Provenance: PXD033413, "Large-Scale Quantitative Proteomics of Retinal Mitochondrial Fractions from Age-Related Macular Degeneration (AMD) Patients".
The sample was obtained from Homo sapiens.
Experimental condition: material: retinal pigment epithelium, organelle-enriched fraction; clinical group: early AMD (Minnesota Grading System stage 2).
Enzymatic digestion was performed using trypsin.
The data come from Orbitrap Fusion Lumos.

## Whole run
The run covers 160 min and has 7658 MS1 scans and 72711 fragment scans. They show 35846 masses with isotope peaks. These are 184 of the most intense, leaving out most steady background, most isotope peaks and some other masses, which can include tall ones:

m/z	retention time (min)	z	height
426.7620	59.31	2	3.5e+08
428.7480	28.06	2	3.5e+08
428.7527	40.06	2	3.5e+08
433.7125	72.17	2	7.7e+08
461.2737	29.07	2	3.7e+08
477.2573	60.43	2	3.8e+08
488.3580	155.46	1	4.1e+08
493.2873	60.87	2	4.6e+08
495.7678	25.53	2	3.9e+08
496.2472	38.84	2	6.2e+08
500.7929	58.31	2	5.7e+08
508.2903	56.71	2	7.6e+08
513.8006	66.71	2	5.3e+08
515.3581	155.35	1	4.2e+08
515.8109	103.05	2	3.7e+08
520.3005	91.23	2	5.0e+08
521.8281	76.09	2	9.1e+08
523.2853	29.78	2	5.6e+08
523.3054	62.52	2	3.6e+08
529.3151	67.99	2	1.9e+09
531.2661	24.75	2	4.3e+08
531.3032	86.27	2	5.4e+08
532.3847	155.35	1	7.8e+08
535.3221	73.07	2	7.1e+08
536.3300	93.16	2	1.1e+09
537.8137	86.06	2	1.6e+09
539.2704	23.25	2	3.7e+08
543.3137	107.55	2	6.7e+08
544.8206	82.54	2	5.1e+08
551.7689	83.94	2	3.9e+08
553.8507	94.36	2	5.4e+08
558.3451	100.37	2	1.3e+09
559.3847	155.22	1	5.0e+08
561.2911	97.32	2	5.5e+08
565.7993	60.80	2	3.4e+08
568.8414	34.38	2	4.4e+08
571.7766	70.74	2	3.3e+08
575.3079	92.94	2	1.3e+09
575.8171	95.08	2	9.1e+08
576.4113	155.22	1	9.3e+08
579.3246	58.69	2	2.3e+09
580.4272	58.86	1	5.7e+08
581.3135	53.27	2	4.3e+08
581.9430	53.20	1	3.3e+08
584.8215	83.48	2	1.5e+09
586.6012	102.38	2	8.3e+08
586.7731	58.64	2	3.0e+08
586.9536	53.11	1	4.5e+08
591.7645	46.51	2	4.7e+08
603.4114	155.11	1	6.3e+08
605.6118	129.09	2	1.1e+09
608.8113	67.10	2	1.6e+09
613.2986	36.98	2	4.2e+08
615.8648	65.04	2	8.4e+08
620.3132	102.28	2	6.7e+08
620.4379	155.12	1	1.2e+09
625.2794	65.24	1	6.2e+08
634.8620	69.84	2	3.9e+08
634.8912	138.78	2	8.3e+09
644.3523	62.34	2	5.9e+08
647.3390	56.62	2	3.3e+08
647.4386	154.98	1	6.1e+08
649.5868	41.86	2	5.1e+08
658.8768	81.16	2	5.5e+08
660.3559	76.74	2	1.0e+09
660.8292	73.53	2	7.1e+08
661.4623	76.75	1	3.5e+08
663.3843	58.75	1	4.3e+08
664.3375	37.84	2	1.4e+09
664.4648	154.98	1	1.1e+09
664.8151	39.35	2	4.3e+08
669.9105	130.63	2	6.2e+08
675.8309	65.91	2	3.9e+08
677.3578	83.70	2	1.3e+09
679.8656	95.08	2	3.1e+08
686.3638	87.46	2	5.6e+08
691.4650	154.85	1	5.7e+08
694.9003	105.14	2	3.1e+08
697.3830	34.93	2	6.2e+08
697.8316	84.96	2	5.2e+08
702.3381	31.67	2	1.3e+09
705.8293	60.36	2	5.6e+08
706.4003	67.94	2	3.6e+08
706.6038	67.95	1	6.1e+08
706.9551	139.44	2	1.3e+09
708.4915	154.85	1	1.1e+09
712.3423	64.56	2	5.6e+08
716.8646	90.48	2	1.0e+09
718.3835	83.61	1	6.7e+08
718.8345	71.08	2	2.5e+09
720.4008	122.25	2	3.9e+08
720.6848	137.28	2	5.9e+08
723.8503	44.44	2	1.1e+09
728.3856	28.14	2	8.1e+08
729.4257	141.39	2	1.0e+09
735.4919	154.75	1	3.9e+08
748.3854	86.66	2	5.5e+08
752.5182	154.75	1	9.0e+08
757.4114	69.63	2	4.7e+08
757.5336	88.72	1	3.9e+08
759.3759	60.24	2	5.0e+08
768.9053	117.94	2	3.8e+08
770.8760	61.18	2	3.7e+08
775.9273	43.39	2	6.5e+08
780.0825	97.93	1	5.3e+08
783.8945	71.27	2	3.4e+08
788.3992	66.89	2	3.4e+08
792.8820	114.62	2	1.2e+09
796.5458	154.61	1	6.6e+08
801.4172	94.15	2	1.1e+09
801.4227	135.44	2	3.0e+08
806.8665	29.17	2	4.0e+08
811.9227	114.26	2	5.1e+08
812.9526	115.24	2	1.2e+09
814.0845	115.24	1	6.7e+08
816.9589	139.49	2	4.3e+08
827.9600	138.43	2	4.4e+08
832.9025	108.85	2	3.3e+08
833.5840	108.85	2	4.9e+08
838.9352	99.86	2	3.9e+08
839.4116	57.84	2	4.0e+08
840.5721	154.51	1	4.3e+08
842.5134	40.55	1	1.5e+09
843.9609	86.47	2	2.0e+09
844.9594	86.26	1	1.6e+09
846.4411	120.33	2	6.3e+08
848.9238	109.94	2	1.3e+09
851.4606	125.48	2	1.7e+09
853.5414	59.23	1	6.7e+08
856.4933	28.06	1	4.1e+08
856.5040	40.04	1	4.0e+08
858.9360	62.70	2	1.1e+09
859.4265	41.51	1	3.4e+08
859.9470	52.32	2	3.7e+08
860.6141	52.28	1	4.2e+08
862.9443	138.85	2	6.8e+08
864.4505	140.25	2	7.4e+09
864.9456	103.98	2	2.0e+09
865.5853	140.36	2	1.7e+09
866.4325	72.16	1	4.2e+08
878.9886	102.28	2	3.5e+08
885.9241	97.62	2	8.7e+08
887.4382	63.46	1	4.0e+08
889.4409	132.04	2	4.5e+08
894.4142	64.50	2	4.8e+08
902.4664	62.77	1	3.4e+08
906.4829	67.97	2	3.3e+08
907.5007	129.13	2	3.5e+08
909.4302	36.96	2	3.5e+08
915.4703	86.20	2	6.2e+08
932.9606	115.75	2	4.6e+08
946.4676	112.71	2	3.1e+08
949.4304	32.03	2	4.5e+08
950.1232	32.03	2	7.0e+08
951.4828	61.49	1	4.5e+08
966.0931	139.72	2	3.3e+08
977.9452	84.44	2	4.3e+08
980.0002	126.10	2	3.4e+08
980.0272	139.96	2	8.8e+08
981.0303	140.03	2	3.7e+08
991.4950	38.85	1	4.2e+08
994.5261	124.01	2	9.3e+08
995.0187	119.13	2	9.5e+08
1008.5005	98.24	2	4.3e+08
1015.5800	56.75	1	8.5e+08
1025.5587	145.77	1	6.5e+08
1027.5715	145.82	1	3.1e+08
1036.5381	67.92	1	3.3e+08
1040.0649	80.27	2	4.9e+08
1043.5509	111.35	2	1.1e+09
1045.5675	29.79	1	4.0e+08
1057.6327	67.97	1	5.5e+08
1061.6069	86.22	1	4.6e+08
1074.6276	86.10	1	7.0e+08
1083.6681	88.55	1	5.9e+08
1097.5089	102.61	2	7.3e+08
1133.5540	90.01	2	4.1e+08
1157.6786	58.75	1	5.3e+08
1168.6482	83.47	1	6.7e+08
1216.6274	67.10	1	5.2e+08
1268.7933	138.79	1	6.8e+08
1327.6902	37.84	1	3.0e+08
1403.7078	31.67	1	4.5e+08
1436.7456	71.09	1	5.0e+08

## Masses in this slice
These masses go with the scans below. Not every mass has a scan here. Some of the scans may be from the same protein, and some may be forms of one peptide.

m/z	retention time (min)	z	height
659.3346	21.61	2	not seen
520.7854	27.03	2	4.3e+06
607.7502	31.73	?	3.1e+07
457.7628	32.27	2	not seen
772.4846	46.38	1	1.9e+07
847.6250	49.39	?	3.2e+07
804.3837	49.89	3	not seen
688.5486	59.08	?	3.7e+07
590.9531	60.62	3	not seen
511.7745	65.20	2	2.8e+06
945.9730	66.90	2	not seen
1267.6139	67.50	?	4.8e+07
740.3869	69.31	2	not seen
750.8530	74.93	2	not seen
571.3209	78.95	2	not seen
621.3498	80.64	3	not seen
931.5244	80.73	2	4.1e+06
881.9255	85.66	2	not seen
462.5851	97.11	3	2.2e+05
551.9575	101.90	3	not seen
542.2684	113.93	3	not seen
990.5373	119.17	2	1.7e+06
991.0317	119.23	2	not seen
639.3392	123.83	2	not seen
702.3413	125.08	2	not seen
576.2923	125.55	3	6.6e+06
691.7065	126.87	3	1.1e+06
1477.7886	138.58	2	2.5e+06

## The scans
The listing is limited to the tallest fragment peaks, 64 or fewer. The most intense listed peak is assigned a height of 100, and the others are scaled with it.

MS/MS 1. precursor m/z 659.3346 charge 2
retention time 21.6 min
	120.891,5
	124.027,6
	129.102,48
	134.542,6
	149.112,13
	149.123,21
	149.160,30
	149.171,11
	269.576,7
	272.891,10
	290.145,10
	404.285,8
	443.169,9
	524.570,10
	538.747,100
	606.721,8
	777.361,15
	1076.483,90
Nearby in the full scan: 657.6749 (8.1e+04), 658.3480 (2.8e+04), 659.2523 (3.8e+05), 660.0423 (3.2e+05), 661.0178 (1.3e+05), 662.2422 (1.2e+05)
Marked peaks: 538.747 y9^2+, 1076.483 y9, 777.361 y6, 290.145 y2
Sequence: KLPSDTEKEDR (strong, 90%)

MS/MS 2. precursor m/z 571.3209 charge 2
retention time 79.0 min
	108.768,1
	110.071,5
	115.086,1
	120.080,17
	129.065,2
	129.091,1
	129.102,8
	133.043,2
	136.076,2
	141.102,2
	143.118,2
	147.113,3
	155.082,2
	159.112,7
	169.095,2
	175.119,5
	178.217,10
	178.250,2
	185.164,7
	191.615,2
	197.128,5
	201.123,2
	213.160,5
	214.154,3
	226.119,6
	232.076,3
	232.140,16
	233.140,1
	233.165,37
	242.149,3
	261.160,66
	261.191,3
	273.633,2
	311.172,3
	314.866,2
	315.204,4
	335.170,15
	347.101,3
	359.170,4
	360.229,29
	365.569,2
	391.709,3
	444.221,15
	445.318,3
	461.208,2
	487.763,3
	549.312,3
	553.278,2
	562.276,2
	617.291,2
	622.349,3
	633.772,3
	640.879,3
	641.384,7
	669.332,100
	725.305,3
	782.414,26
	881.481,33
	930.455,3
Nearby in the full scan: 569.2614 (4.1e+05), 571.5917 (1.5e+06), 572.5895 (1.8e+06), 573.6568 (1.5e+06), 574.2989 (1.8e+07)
Marked peaks: 669.332 y6, 261.160 b2, 233.165 a2, 881.481 y8, 360.229 b3, 782.414 y7, 120.080 immonium F, 232.140 y2, 335.170 y6^2+, 444.221 y4, 185.164 internal LV-28, 226.119 internal PQ, 213.160 internal LV, 175.119 y1, 391.709 y7^2+
Sequence: FLVLPQPDGR (very strong, 99%)

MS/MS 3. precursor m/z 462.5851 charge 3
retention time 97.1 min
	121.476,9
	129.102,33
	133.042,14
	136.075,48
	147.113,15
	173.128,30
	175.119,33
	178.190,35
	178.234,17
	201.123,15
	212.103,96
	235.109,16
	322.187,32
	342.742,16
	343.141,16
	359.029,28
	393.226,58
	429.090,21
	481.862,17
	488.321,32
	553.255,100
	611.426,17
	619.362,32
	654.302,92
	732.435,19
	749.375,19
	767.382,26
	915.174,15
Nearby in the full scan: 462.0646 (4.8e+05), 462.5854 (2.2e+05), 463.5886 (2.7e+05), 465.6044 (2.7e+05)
Marked peaks: 553.255 y4, 654.302 y5, 393.226 y3, 175.119 y1, 619.362 b5, 322.187 y2, 488.321 b4, 767.382 y6, 749.375 y6-18, 133.042 immonium C(cam)
Sequence: KLFVMLTC[Carbamidomethyl]AFR (very strong, 99%)

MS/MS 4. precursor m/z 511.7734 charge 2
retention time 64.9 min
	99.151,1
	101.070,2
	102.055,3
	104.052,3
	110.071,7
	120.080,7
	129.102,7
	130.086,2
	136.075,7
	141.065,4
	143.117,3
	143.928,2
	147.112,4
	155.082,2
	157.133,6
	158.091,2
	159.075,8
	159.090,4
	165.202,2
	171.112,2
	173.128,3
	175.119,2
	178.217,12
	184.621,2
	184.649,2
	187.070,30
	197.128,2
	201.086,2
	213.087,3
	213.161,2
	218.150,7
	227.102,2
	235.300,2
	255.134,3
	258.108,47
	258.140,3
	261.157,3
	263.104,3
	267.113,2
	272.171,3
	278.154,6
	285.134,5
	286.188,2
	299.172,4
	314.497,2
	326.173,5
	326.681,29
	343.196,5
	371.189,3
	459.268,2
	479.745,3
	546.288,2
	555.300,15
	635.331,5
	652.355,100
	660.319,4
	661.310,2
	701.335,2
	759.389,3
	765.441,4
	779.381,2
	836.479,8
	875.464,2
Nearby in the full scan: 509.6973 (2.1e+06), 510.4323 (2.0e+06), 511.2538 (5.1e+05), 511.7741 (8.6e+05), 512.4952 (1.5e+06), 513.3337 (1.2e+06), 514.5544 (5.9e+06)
Marked peaks: 652.355 y5, 258.108 b3, 187.070 b2, 326.681 y5^2+, 555.300 y4, 159.075 a2, 836.479 y7, 278.154 y4^2+, 635.331 y5-17, 343.196 a4, 159.090 immonium W, 765.441 y6, 371.189 b4, 102.055 immonium E, 272.171 y2, 201.086 internal EA, 175.119 y1, 158.091 y1-17
Sequence: GEALPPWPR (very strong, 99%)

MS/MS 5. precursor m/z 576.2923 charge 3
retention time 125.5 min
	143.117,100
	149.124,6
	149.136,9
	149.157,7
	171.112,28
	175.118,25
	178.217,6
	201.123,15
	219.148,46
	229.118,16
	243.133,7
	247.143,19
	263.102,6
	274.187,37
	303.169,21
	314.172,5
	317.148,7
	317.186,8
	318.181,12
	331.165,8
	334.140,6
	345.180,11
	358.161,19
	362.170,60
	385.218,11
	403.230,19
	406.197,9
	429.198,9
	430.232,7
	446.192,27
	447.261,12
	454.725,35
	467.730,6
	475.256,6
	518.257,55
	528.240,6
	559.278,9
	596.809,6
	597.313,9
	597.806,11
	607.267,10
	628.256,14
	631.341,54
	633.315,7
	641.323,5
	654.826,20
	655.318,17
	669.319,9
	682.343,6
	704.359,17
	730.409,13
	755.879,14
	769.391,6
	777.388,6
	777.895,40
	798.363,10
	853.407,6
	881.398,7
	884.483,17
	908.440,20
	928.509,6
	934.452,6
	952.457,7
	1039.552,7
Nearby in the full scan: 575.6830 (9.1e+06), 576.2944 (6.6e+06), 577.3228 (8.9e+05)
Marked peaks: 631.341 b6, 175.118 y1, 755.879 y13^2+, 597.806 y10^2+, 317.148 b3, 641.323 y11^2+
Sequence: SQTKSVFEIGLC[Carbamidomethyl]SNR with an M+1 precursor (very weak, 30%)

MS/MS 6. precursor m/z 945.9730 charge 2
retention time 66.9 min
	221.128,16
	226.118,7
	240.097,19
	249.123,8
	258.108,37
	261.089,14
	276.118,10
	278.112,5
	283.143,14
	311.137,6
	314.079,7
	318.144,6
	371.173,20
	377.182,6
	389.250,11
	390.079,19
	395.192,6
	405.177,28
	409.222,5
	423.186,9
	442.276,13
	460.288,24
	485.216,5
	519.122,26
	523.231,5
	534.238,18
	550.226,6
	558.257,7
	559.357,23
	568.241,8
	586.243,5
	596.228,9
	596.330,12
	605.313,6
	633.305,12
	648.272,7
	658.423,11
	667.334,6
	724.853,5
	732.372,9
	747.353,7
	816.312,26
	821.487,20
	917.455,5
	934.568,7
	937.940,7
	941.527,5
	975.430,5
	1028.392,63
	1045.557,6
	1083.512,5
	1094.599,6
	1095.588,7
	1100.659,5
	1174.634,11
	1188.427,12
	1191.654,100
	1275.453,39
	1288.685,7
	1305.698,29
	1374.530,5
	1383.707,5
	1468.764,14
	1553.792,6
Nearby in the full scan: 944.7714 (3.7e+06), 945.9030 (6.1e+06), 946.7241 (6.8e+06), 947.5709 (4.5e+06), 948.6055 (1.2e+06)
Marked peaks: 1191.654 y10, 258.108 b3-18, 1305.698 y11, 405.177 b4-18, 460.288 y4, 559.357 y5, 821.487 y7, 371.173 internal PC[Carbamidomethyl]I, 534.238 internal PC[Carbamidomethyl]IY, 221.128 internal TF-28, 1468.764 y12, 283.143 internal FY-28, 442.276 y4-18, 596.330 y10^2+, 633.305 internal PC[Carbamidomethyl]IYV, 658.423 y6, 389.250 y3, 1174.634 y10-17, 276.118 b3, 423.186 b4, 732.372 internal PC[Carbamidomethyl]IYVV, 249.123 internal TF, 568.241 b5-18, 1288.685 y11-17, 934.568 y8, 558.257 a5, 1094.599 y9, 395.192 a4, 311.137 internal FY, 278.112 internal YN, 485.216 internal NPC[Carbamidomethyl]I, 586.243 b5
Sequence: SSTFYNPC[Carbamidomethyl]IYVVANKK (very strong, 99%)

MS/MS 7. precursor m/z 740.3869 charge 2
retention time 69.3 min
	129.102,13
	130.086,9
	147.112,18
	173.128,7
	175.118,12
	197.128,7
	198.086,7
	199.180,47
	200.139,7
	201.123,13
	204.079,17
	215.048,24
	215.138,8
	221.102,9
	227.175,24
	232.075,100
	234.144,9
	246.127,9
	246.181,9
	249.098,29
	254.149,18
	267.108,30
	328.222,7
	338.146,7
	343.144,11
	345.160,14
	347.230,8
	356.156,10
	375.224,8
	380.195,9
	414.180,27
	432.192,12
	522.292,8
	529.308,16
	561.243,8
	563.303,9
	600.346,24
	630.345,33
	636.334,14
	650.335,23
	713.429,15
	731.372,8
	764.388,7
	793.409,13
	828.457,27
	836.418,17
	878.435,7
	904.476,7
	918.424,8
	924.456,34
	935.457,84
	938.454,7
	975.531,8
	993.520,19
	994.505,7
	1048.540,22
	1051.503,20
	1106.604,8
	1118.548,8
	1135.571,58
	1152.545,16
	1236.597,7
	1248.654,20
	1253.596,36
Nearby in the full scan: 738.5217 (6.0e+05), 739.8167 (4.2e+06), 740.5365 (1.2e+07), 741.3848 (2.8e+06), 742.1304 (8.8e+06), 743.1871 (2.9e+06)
Marked peaks: 199.180 a2, 1253.596 y11, 227.175 b2, 650.335 y6, 1051.503 y9, 147.112 y1, 836.418 y7, 1152.545 y10, 129.102 y1-18, 130.086 y1-17, 234.144 y2, 563.303 y5, 347.230 y3, 731.372 p-18^2+, 328.222 b3
Sequence: ILTTNTWSSELSK (very strong, 99%)
Probably mixed in: AC[Carbamidomethyl]ISIGNQNFEVK, charge 2, m/z 740.37; its peaks: 232.075 b2, 246.181 y2, 345.160 b3, 375.224 y3, 432.192 b4, 522.292 y4, 636.334 y5, 764.388 y6, 878.435 y7, 935.457 y8, 1048.540 y9, 1135.571 y10, 1248.654 y11

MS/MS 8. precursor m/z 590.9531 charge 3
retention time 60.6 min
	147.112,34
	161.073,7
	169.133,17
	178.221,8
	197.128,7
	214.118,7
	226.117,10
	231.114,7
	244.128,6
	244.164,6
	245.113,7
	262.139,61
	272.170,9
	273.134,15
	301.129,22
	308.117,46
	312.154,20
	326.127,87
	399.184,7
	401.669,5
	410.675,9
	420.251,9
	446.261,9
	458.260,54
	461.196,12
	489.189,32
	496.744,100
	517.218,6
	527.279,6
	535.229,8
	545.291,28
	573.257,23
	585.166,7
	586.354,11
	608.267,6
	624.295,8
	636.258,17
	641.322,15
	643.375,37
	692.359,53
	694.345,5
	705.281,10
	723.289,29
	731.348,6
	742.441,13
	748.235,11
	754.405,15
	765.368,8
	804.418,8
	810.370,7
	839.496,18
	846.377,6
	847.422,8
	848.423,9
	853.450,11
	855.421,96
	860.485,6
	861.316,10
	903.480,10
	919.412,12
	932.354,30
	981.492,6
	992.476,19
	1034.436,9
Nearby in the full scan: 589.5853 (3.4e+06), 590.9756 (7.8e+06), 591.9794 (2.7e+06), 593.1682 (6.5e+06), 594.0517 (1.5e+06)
Marked peaks: 643.375 y7, 147.112 y1, 932.354 b8, 839.496 y9, 742.441 y8, 748.235 b6, 586.354 y6, 861.316 b7, 420.251 y9^2+, 585.166 b5
Sequence: DC[Carbamidomethyl]DGHYLAPVGPAGTLK (strong, 90%)

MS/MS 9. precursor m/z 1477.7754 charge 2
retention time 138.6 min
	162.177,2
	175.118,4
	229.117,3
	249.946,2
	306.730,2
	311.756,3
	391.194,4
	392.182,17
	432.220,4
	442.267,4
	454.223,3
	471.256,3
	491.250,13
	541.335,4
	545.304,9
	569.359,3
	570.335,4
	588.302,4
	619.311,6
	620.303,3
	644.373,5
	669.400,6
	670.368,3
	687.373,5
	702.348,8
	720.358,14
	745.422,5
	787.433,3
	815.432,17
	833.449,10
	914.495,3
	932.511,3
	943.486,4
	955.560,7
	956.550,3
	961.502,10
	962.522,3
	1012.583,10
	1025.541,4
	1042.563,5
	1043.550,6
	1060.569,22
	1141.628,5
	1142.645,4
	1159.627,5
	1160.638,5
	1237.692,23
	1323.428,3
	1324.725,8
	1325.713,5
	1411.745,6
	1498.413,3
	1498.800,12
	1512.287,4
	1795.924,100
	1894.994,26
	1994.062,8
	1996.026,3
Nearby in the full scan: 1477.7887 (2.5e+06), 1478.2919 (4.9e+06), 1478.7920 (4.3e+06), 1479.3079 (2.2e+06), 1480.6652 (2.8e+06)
Marked peaks: 1795.924 y17, 1894.994 y18, 1237.692 y11, 1060.569 b9, 392.182 b3, 815.432 b7-18, 720.358 b6, 491.250 b4, 1498.800 y14, 1012.583 y9, 833.449 b7, 961.502 b8, 545.304 y4, 702.348 b6-18, 1324.725 y12, 1994.062 y19, 955.560 y8, 1043.550 b9-17, 619.311 b5, 1411.745 y13, 1160.638 b10 isotope, 1159.627 b10, 1042.563 b9-18, 644.373 y5, 1141.628 b10-18, 745.422 y6, 442.267 internal VQTL, 943.486 b8-18, 175.118 y1, 432.220 y3, 229.117 b2, 471.256 internal QTLQ
Sequence: DLYVQTLQVVPAESSSPQGPLTVLQER (very strong, 99%)

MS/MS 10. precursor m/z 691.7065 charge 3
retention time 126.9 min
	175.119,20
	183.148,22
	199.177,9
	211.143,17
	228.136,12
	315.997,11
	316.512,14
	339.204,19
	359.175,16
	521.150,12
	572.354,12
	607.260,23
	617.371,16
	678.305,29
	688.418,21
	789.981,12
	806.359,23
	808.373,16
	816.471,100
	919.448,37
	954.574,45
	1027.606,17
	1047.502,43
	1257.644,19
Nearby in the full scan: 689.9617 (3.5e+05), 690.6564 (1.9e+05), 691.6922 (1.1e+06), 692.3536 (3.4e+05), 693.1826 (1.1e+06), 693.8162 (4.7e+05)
Marked peaks: 816.471 b7, 1047.502 y8, 919.448 y7, 678.305 y5, 806.359 y6, 607.260 y4, 183.148 internal PL-28, 688.418 b6, 175.119 y1, 1257.644 y10, 339.204 internal QPL, 211.143 internal PL, 617.371 b5
Sequence: RFLLSAQPLQLQAWMDR (very strong, 99%)

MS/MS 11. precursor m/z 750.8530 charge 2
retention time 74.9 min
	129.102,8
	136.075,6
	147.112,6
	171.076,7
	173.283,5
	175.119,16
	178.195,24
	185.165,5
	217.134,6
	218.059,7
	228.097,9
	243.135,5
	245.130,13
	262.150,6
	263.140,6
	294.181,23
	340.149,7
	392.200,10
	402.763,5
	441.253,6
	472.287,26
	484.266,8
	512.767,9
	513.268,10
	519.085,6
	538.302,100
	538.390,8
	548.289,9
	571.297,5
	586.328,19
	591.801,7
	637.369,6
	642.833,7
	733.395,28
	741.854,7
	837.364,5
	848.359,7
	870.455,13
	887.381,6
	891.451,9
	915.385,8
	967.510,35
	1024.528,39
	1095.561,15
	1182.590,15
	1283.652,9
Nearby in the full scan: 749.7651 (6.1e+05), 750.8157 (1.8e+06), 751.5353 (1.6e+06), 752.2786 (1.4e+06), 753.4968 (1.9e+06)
Marked peaks: 1024.528 y9, 967.510 y8, 733.395 y6, 472.287 y4, 586.328 y5, 175.119 y1, 1182.590 y11, 1095.561 y10, 870.455 y7, 513.268 y9^2+ isotope, 548.289 y10^2+, 1283.652 y12, 512.767 y9^2+, 915.385 b9, 484.266 y8^2+, 591.801 y11^2+, 218.059 b2, 741.854 p-18^2+, 887.381 a9, 262.150 y2
Sequence: GC[Carbamidomethyl]TSAGPHFNPLSR (very strong, 99%)

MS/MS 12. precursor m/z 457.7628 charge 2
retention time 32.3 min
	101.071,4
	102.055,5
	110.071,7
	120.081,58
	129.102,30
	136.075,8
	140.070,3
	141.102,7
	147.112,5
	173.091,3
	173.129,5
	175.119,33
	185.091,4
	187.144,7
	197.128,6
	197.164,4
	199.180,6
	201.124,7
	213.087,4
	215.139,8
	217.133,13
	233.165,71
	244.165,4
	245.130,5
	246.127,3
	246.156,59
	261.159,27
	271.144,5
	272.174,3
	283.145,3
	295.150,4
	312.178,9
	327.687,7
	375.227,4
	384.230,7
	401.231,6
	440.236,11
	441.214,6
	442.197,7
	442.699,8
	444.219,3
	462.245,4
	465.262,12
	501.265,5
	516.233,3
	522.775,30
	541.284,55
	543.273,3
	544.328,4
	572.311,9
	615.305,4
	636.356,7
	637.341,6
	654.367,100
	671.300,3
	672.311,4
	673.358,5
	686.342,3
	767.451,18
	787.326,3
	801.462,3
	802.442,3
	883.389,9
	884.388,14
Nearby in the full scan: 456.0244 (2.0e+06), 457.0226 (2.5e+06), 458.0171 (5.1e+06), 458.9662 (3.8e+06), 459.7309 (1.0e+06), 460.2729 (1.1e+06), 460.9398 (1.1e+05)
Marked peaks: 654.367 y5, 233.165 a2, 120.081 immonium F, 541.284 y4, 175.119 y1, 261.159 b2, 767.451 y6, 440.236 y3, 312.178 y2, 215.139 internal LT, 327.687 y5^2+, 636.356 y5-18, 187.144 internal LT-28, 384.230 y6^2+, 110.071 immonium H, 637.341 y5-17, 197.128 internal LT-18, 271.144 y4^2+, 375.227 y6-18^2+, 101.071 immonium Q, 295.150 y2-17
Sequence: FLLTQHR (very strong, 99%)

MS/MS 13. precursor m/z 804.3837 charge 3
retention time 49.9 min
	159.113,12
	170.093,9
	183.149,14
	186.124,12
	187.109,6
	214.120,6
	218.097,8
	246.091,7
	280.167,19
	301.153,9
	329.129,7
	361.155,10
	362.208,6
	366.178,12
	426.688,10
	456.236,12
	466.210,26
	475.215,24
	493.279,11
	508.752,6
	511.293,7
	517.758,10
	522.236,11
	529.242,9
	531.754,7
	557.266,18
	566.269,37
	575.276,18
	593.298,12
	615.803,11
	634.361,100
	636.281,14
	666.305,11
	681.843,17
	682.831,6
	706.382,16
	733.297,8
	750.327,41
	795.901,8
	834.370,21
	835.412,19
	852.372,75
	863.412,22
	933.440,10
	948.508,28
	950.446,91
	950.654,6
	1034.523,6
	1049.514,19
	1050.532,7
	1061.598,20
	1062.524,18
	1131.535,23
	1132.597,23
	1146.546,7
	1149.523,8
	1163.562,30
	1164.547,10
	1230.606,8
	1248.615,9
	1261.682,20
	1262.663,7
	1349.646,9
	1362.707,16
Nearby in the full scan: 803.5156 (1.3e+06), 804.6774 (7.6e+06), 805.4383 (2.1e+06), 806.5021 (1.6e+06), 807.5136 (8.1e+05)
Marked peaks: 950.446 y8, 852.372 b7, 750.327 y6, 566.269 b10-18^2+, 1163.562 y10, 466.210 b8-18^2+, 475.215 b8^2+, 1131.535 b10-18, 863.412 y7, 834.370 b7-18, 1049.514 y9, 575.276 b10^2+, 1062.524 b9, 636.281 y5, 366.178 b3, 186.124 internal VN-28, 159.113 internal SV-28, 615.803 b11-18^2+, 522.236 y4, 666.305 b5, 426.688 b7^2+, 933.440 y17-17^2+, 301.153 internal SVN, 1349.646 y12, 529.242 b4, 1248.615 b11, 733.297 y6-17, 1230.606 b11-18, 1149.523 b10, 531.754 b9^2+, 511.293 internal PISVN, 1146.546 y10-17, 362.208 y3, 214.120 internal VN, 187.109 internal SV
Sequence: EVHYHGEPISVNVSINNC[Carbamidomethyl]TNK (very strong, 99%)
Probably mixed in: NMTEALLELHGHSR, charge 2, m/z 804.40; its peaks: 246.091 b2, 456.236 y4, 593.298 y5, 706.382 y6, 948.508 y8, 1061.598 y9, 1261.682 y11

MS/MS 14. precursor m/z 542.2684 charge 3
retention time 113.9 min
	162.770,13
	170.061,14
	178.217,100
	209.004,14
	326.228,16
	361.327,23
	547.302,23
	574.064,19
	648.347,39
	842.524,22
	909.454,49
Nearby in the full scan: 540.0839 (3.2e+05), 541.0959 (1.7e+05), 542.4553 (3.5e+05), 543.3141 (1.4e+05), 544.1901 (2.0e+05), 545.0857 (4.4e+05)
Marked peaks: 909.454 y8, 648.347 y5, 547.302 y4
Sequence: SNNMGIVGGFTQMIR (weak, 60%)

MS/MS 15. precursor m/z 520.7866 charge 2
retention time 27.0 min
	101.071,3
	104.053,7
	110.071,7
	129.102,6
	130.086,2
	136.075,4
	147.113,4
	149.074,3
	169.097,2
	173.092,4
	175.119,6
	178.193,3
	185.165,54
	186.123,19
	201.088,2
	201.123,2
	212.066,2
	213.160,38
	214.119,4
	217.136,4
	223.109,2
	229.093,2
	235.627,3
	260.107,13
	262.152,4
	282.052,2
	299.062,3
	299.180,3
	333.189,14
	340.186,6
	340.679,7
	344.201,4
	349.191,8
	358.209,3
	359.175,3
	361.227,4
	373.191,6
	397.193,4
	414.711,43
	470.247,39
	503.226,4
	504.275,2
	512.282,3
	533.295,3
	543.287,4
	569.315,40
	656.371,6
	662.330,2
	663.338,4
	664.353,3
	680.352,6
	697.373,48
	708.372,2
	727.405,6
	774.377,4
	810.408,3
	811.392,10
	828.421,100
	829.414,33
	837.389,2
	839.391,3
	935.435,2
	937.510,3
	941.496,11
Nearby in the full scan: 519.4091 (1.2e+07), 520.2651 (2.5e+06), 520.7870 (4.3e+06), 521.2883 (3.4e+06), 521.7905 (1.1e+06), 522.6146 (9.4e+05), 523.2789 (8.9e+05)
Marked peaks: 828.421 y7, 185.165 a2, 697.373 y6, 414.711 y7^2+, 569.315 y5, 470.247 y4, 213.160 b2, 333.189 y3, 260.107 internal MQ, 941.496 y8, 811.392 y7-17, 349.191 y6^2+, 110.071 immonium H, 104.053 immonium M, 340.679 y6-17^2+, 175.119 y1, 680.352 y6-17, 373.191 internal LMQ, 340.186 y6-18^2+, 262.152 y2, 344.201 b3, 810.408 y7-18, 359.175 internal MQV, 101.071 immonium Q, 235.627 y4^2+
Sequence: VLMQVHASR (very strong, 99%)
Probably mixed in: NVTAIQGPGGK, charge 2, m/z 521.29; its peaks: 147.113 y1, 214.119 b2, 358.209 y4, 543.287 y6, 656.371 y7, 727.405 y8

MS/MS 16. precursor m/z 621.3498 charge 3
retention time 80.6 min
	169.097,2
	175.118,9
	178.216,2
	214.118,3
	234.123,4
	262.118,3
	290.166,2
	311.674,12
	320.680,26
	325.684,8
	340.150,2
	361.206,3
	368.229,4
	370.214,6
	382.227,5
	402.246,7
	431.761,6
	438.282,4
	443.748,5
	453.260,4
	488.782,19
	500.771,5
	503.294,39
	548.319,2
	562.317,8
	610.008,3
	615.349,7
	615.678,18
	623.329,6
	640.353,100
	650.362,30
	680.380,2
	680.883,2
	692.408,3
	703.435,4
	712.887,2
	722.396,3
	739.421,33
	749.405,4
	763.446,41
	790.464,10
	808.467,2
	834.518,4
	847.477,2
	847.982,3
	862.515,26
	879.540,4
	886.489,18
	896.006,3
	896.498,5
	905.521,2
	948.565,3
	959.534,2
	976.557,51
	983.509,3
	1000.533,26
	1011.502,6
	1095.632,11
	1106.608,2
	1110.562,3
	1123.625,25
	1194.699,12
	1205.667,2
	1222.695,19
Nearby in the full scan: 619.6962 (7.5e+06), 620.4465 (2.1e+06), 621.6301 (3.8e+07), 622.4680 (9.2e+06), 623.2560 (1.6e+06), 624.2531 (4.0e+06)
Marked peaks: 640.353 y5, 976.557 b9, 763.446 b7, 503.294 y4, 739.421 y6, 650.362 b6, 320.680 y5^2+, 1000.533 y8, 862.515 b8, 1123.625 b10, 1222.695 b11, 488.782 b9^2+, 886.489 y7, 615.678 p-17^3+, 1194.699 a11, 311.674 y5-18^2+, 1095.632 a10, 175.118 y1, 562.317 b10^2+, 325.684 b6^2+, 615.349 p-18^3+, 402.246 y3, 370.214 y6^2+, 431.761 b8^2+, 623.329 y5-17, 500.771 y8^2+, 443.748 y7^2+, 382.227 b7^2+, 438.282 b4, 834.518 a8, 234.123 internal NF-28, 692.408 internal PIRPDI, 896.006 y15^2+, 214.118 internal VN, 948.565 a9, 361.206 y6-18^2+, 262.118 internal NF, 847.982 y14^2+ isotope, 983.509 y8-17, 722.396 y6-17, 680.883 b12^2+ isotope, 169.097 b2, 680.380 b12^2+, 847.477 y14^2+, 1106.608 b10-17, 1205.667 b11-17, 712.887 y12^2+, 959.534 b9-17
Sequence: APIRPDIVNFVHTNLR (very strong, 99%)

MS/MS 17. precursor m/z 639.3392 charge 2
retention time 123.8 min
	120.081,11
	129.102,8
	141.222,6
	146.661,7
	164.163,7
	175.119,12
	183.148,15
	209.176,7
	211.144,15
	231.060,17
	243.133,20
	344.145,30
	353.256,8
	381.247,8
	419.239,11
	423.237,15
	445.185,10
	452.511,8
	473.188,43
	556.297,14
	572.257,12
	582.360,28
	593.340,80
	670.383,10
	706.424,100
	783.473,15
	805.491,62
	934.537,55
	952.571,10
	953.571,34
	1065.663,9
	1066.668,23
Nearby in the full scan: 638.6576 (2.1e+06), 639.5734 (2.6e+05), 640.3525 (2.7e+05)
Marked peaks: 706.424 y6, 593.340 y5, 805.491 y7, 934.537 y8, 473.188 b4, 344.145 b3, 243.133 internal LE, 231.060 b2, 423.237 y3, 572.257 b5, 175.119 y1, 120.081 immonium F
Sequence: DDLEVIGLTFR (very strong, 99%)
Probably mixed in: LPLGLLLHPFR, charge 2, m/z 638.40; its peaks: 211.144 b2, 381.247 b4, 419.239 y3, 556.297 y4, 952.571 y8, 1065.663 y9

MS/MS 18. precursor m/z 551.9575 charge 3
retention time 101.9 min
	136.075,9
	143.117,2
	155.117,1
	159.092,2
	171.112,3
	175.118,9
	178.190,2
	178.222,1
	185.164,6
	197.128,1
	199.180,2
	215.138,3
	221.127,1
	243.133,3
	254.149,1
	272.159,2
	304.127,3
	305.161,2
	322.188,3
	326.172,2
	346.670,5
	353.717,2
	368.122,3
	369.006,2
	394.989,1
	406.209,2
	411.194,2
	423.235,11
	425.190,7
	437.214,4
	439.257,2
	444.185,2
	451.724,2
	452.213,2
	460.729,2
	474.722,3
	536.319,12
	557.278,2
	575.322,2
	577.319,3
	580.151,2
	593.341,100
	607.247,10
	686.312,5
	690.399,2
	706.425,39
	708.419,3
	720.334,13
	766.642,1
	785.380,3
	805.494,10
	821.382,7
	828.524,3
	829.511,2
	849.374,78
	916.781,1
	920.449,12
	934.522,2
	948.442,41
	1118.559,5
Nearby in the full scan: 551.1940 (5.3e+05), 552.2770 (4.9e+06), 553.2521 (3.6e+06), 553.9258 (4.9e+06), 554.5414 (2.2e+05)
Against scan 17, this peptide measures about 376.19 Da heavier. Shared peaks include scan 17's y1, y3, y5, y6 and y7. Moved by the same mass: scan 17's b2 to 607.247 (b5 here), b3 to 720.334 (b6 here), b4 to 849.374 (b7 here), b5 to 948.442 (b8 here).
Marked peaks: 593.341 y5, 849.374 b7, 948.442 b8, 706.425 y6, 720.334 b6, 536.319 y4, 920.449 a8, 423.235 y3, 805.494 y7, 607.247 b5, 136.075 immonium Y, 175.118 y1, 425.190 b7^2+, 821.382 a7, 1118.559 b10, 322.188 y2, 171.112 internal IG, 243.133 internal LE, 474.722 b8^2+, 215.138 internal LT, 304.127 b5^2+, 353.717 y6^2+, 305.161 y2-17, 272.159 internal GLT, 406.209 y3-17, 143.117 internal IG-28, 444.185 internal GRDD, 197.128 internal LT-18, 254.149 internal GLT-18
Sequence: YGRDDLEVIGLTFR (very strong, 99%)

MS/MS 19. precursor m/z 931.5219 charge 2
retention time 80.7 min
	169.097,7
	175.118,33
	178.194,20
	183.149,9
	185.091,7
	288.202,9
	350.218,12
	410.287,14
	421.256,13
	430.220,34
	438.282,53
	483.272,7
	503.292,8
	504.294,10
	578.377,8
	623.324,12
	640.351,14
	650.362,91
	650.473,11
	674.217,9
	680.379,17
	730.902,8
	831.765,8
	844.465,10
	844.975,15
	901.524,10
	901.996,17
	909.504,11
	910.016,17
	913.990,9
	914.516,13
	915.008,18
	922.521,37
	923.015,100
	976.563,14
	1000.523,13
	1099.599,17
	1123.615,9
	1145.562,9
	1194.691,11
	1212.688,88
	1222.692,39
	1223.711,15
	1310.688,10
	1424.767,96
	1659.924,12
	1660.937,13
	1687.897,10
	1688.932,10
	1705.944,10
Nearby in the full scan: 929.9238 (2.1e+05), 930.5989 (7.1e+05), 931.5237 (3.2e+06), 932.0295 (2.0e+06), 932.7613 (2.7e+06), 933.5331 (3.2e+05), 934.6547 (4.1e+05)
The same neutral mass as scan 16, in a different charge state and at about the same time. The peaks in common include that scan's b9, b10, b11, b12^2+, y1, y4, y5 and y8.
Marked peaks: 923.015 p-17^2+, 1424.767 y12, 650.362 b6, 1212.688 y10, 438.282 b4, 1222.692 b11, 922.521 p-18^2+, 175.118 y1, 1099.599 y9, 680.379 b12^2+, 640.351 y5, 410.287 a4, 976.563 b9, 1000.523 y8, 421.256 b4-17, 623.324 y5-17, 1194.691 a11, 844.465 b15^2+, 1310.688 y11-17, 1123.615 b10, 288.202 y2, 503.292 y4, 730.902 b13^2+, 169.097 b2
Sequence: APIRPDIVNFVHTNLR (very strong, 99%)

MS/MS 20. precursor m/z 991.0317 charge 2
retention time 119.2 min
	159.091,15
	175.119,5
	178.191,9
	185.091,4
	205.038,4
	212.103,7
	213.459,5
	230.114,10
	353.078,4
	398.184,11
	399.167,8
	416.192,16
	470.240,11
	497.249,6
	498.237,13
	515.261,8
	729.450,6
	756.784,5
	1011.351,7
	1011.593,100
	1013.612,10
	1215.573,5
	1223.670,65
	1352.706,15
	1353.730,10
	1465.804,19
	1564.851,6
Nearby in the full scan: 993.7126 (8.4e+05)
Marked peaks: 1011.593 y10, 1223.670 y12, 1465.804 y14, 416.192 b3, 1352.706 y13, 159.091 immonium W, 498.237 b4-17, 398.184 b3-18, 230.114 b2, 399.167 b3-17, 515.261 b4, 212.103 b2-18, 497.249 b4-18, 1564.851 y15, 175.119 y1
Sequence: QTWVLEPDPGQGTAVLLR with an M+1 precursor (strong, 90%)

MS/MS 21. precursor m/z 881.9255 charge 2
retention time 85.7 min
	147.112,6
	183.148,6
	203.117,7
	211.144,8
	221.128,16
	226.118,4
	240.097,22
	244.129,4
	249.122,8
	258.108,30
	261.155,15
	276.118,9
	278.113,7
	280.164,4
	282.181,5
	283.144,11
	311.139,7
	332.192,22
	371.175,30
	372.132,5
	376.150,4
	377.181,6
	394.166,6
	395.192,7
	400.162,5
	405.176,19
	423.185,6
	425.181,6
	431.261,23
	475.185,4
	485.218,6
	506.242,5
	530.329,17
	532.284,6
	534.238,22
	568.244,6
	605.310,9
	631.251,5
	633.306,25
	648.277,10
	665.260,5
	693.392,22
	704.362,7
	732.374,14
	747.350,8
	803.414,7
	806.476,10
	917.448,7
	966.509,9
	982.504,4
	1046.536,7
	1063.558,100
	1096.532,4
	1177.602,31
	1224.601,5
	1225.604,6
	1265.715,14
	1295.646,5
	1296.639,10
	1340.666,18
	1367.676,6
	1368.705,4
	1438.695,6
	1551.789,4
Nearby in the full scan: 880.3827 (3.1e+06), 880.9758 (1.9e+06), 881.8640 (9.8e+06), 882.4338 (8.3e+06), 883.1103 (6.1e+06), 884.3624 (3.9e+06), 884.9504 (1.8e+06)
Compared with scan 6, this peptide measures about 128.09 Da lighter. The peaks in common include that scan's b3 and b4. Shifted by that mass: scan 6's y3 to 261.155 (y2 here), y4 to 332.192 (y3 here), y5 to 431.261 (y4 here), y6 to 530.329 (y5 here), y7 to 693.392 (y6 here).
Marked peaks: 1063.558 y9, 1177.602 y10, 258.108 b3-18, 371.175 internal PC[Carbamidomethyl]I, 633.306 internal PC[Carbamidomethyl]IYV, 431.261 y4, 332.192 y3, 534.238 internal PC[Carbamidomethyl]IY, 693.392 y6, 405.176 b4-18, 1340.666 y11, 530.329 y5, 221.128 internal TF-28, 261.155 y2, 732.374 internal PC[Carbamidomethyl]IYVV, 283.144 internal FY-28, 806.476 y7, 966.509 y8, 276.118 b3, 249.122 internal TF, 311.139 internal FY, 395.192 a4, 278.113 internal YN, 1046.536 y9-17, 423.185 b4, 485.218 internal NPC[Carbamidomethyl]I, 532.284 y9^2+, 425.181 internal FYN, 147.112 y1, 568.244 b5-18, 372.132 internal NPC[Carbamidomethyl], 244.129 y2-17
Sequence: SSTFYNPC[Carbamidomethyl]IYVVANK (very strong, 99%)

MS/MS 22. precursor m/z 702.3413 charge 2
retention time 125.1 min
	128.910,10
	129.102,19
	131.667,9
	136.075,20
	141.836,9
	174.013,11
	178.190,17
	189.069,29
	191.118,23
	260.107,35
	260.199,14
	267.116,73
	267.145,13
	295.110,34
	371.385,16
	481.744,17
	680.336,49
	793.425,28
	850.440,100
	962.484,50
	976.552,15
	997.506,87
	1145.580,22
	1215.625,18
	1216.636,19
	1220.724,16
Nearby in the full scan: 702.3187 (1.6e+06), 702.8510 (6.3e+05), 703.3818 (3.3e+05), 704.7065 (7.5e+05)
Marked peaks: 850.440 y7, 997.506 y8, 680.336 y5, 260.107 b3, 189.069 b2, 793.425 y6, 1216.636 y10 isotope, 1215.625 y10
Sequence: GMAFFGLTEFQR (very strong, 99%)

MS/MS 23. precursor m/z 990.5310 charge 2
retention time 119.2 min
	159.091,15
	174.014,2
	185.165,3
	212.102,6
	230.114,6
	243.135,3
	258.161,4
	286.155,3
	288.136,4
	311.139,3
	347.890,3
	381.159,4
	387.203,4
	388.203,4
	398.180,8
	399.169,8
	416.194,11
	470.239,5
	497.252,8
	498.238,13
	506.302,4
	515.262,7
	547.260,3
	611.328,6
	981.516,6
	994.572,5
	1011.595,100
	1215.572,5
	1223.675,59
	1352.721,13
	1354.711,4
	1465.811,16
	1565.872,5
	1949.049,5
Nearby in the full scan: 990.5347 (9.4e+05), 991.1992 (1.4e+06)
Marked peaks: 1011.595 y10, 1223.675 y12, 1465.811 y14, 159.091 immonium W, 1352.721 y13, 498.238 b4-17, 416.194 b3, 497.252 b4-18, 398.180 b3-18, 399.169 b3-17, 515.262 b4, 230.114 b2, 212.102 b2-18, 994.572 y10-17, 388.203 a3, 387.203 internal TWV, 506.302 y10^2+, 258.161 internal WV-28, 288.136 internal TW, 286.155 internal WV, 243.135 internal LE
Sequence: QTWVLEPDPGQGTAVLLR (strong, 90%)

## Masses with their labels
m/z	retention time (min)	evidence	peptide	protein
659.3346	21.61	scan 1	KLPSDTEKEDR	RTN4
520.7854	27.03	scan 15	VLMQVHASR	SLC25A25
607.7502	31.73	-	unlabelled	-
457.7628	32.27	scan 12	FLLTQHR	SLC2A8
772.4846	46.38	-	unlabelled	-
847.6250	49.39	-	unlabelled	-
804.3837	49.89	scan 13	EVHYHGEPISVNVSINNC[Carbamidomethyl]TNK	ARR3
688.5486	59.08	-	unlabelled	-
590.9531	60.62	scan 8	DC[Carbamidomethyl]DGHYLAPVGPAGTLK	FSCN2
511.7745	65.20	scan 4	GEALPPWPR	SLC25A42
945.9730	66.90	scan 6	SSTFYNPC[Carbamidomethyl]IYVVANKK	RRH
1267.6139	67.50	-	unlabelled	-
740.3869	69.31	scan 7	ILTTNTWSSELSK	UGDH
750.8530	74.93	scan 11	GC[Carbamidomethyl]TSAGPHFNPLSR	SOD1
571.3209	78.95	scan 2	FLVLPQPDGR	FSCN2
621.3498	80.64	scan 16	APIRPDIVNFVHTNLR	RPL4
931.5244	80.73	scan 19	APIRPDIVNFVHTNLR	RPL4
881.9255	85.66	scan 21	SSTFYNPC[Carbamidomethyl]IYVVANK	RRH
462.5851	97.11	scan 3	KLFVMLTC[Carbamidomethyl]AFR	ARR3
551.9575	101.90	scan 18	YGRDDLEVIGLTFR	ARR3
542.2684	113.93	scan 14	SNNMGIVGGFTQMIR (uncertain)	SLC25A25, if the peptide is right
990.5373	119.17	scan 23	QTWVLEPDPGQGTAVLLR	FSCN2
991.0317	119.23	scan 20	QTWVLEPDPGQGTAVLLR with an M+1 precursor	FSCN2
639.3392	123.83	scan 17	DDLEVIGLTFR	ARR3
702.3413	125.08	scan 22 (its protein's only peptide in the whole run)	GMAFFGLTEFQR	HS6ST1 (rests on one peptide)
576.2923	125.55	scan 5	SQTKSVFEIGLC[Carbamidomethyl]SNR with an M+1 precursor (only a guess)	ATP2C1, if the peptide is right
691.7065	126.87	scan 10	RFLLSAQPLQLQAWMDR	ARR3
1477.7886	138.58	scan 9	DLYVQTLQVVPAESSSPQGPLTVLQER	ARR3

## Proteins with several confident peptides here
- Scans 2, 8, 20 and 23: 3 peptides of Fascin-2 (FSCN2, O14926). These scans cover residues 44-61, 90-99 and 223-239 of its 492 residues.
- Scans 3, 9, 10, 13, 17 and 18: 6 peptides of Arrestin-C (ARR3, P36575). These scans cover residues 48-72, 74-100 and 186-223 of its 388 residues.
- Scans 6 and 21: 2 peptides of Visual pigment-like receptor peropsin (RRH, O14718). These scans cover residues 285-300 of its 337 residues.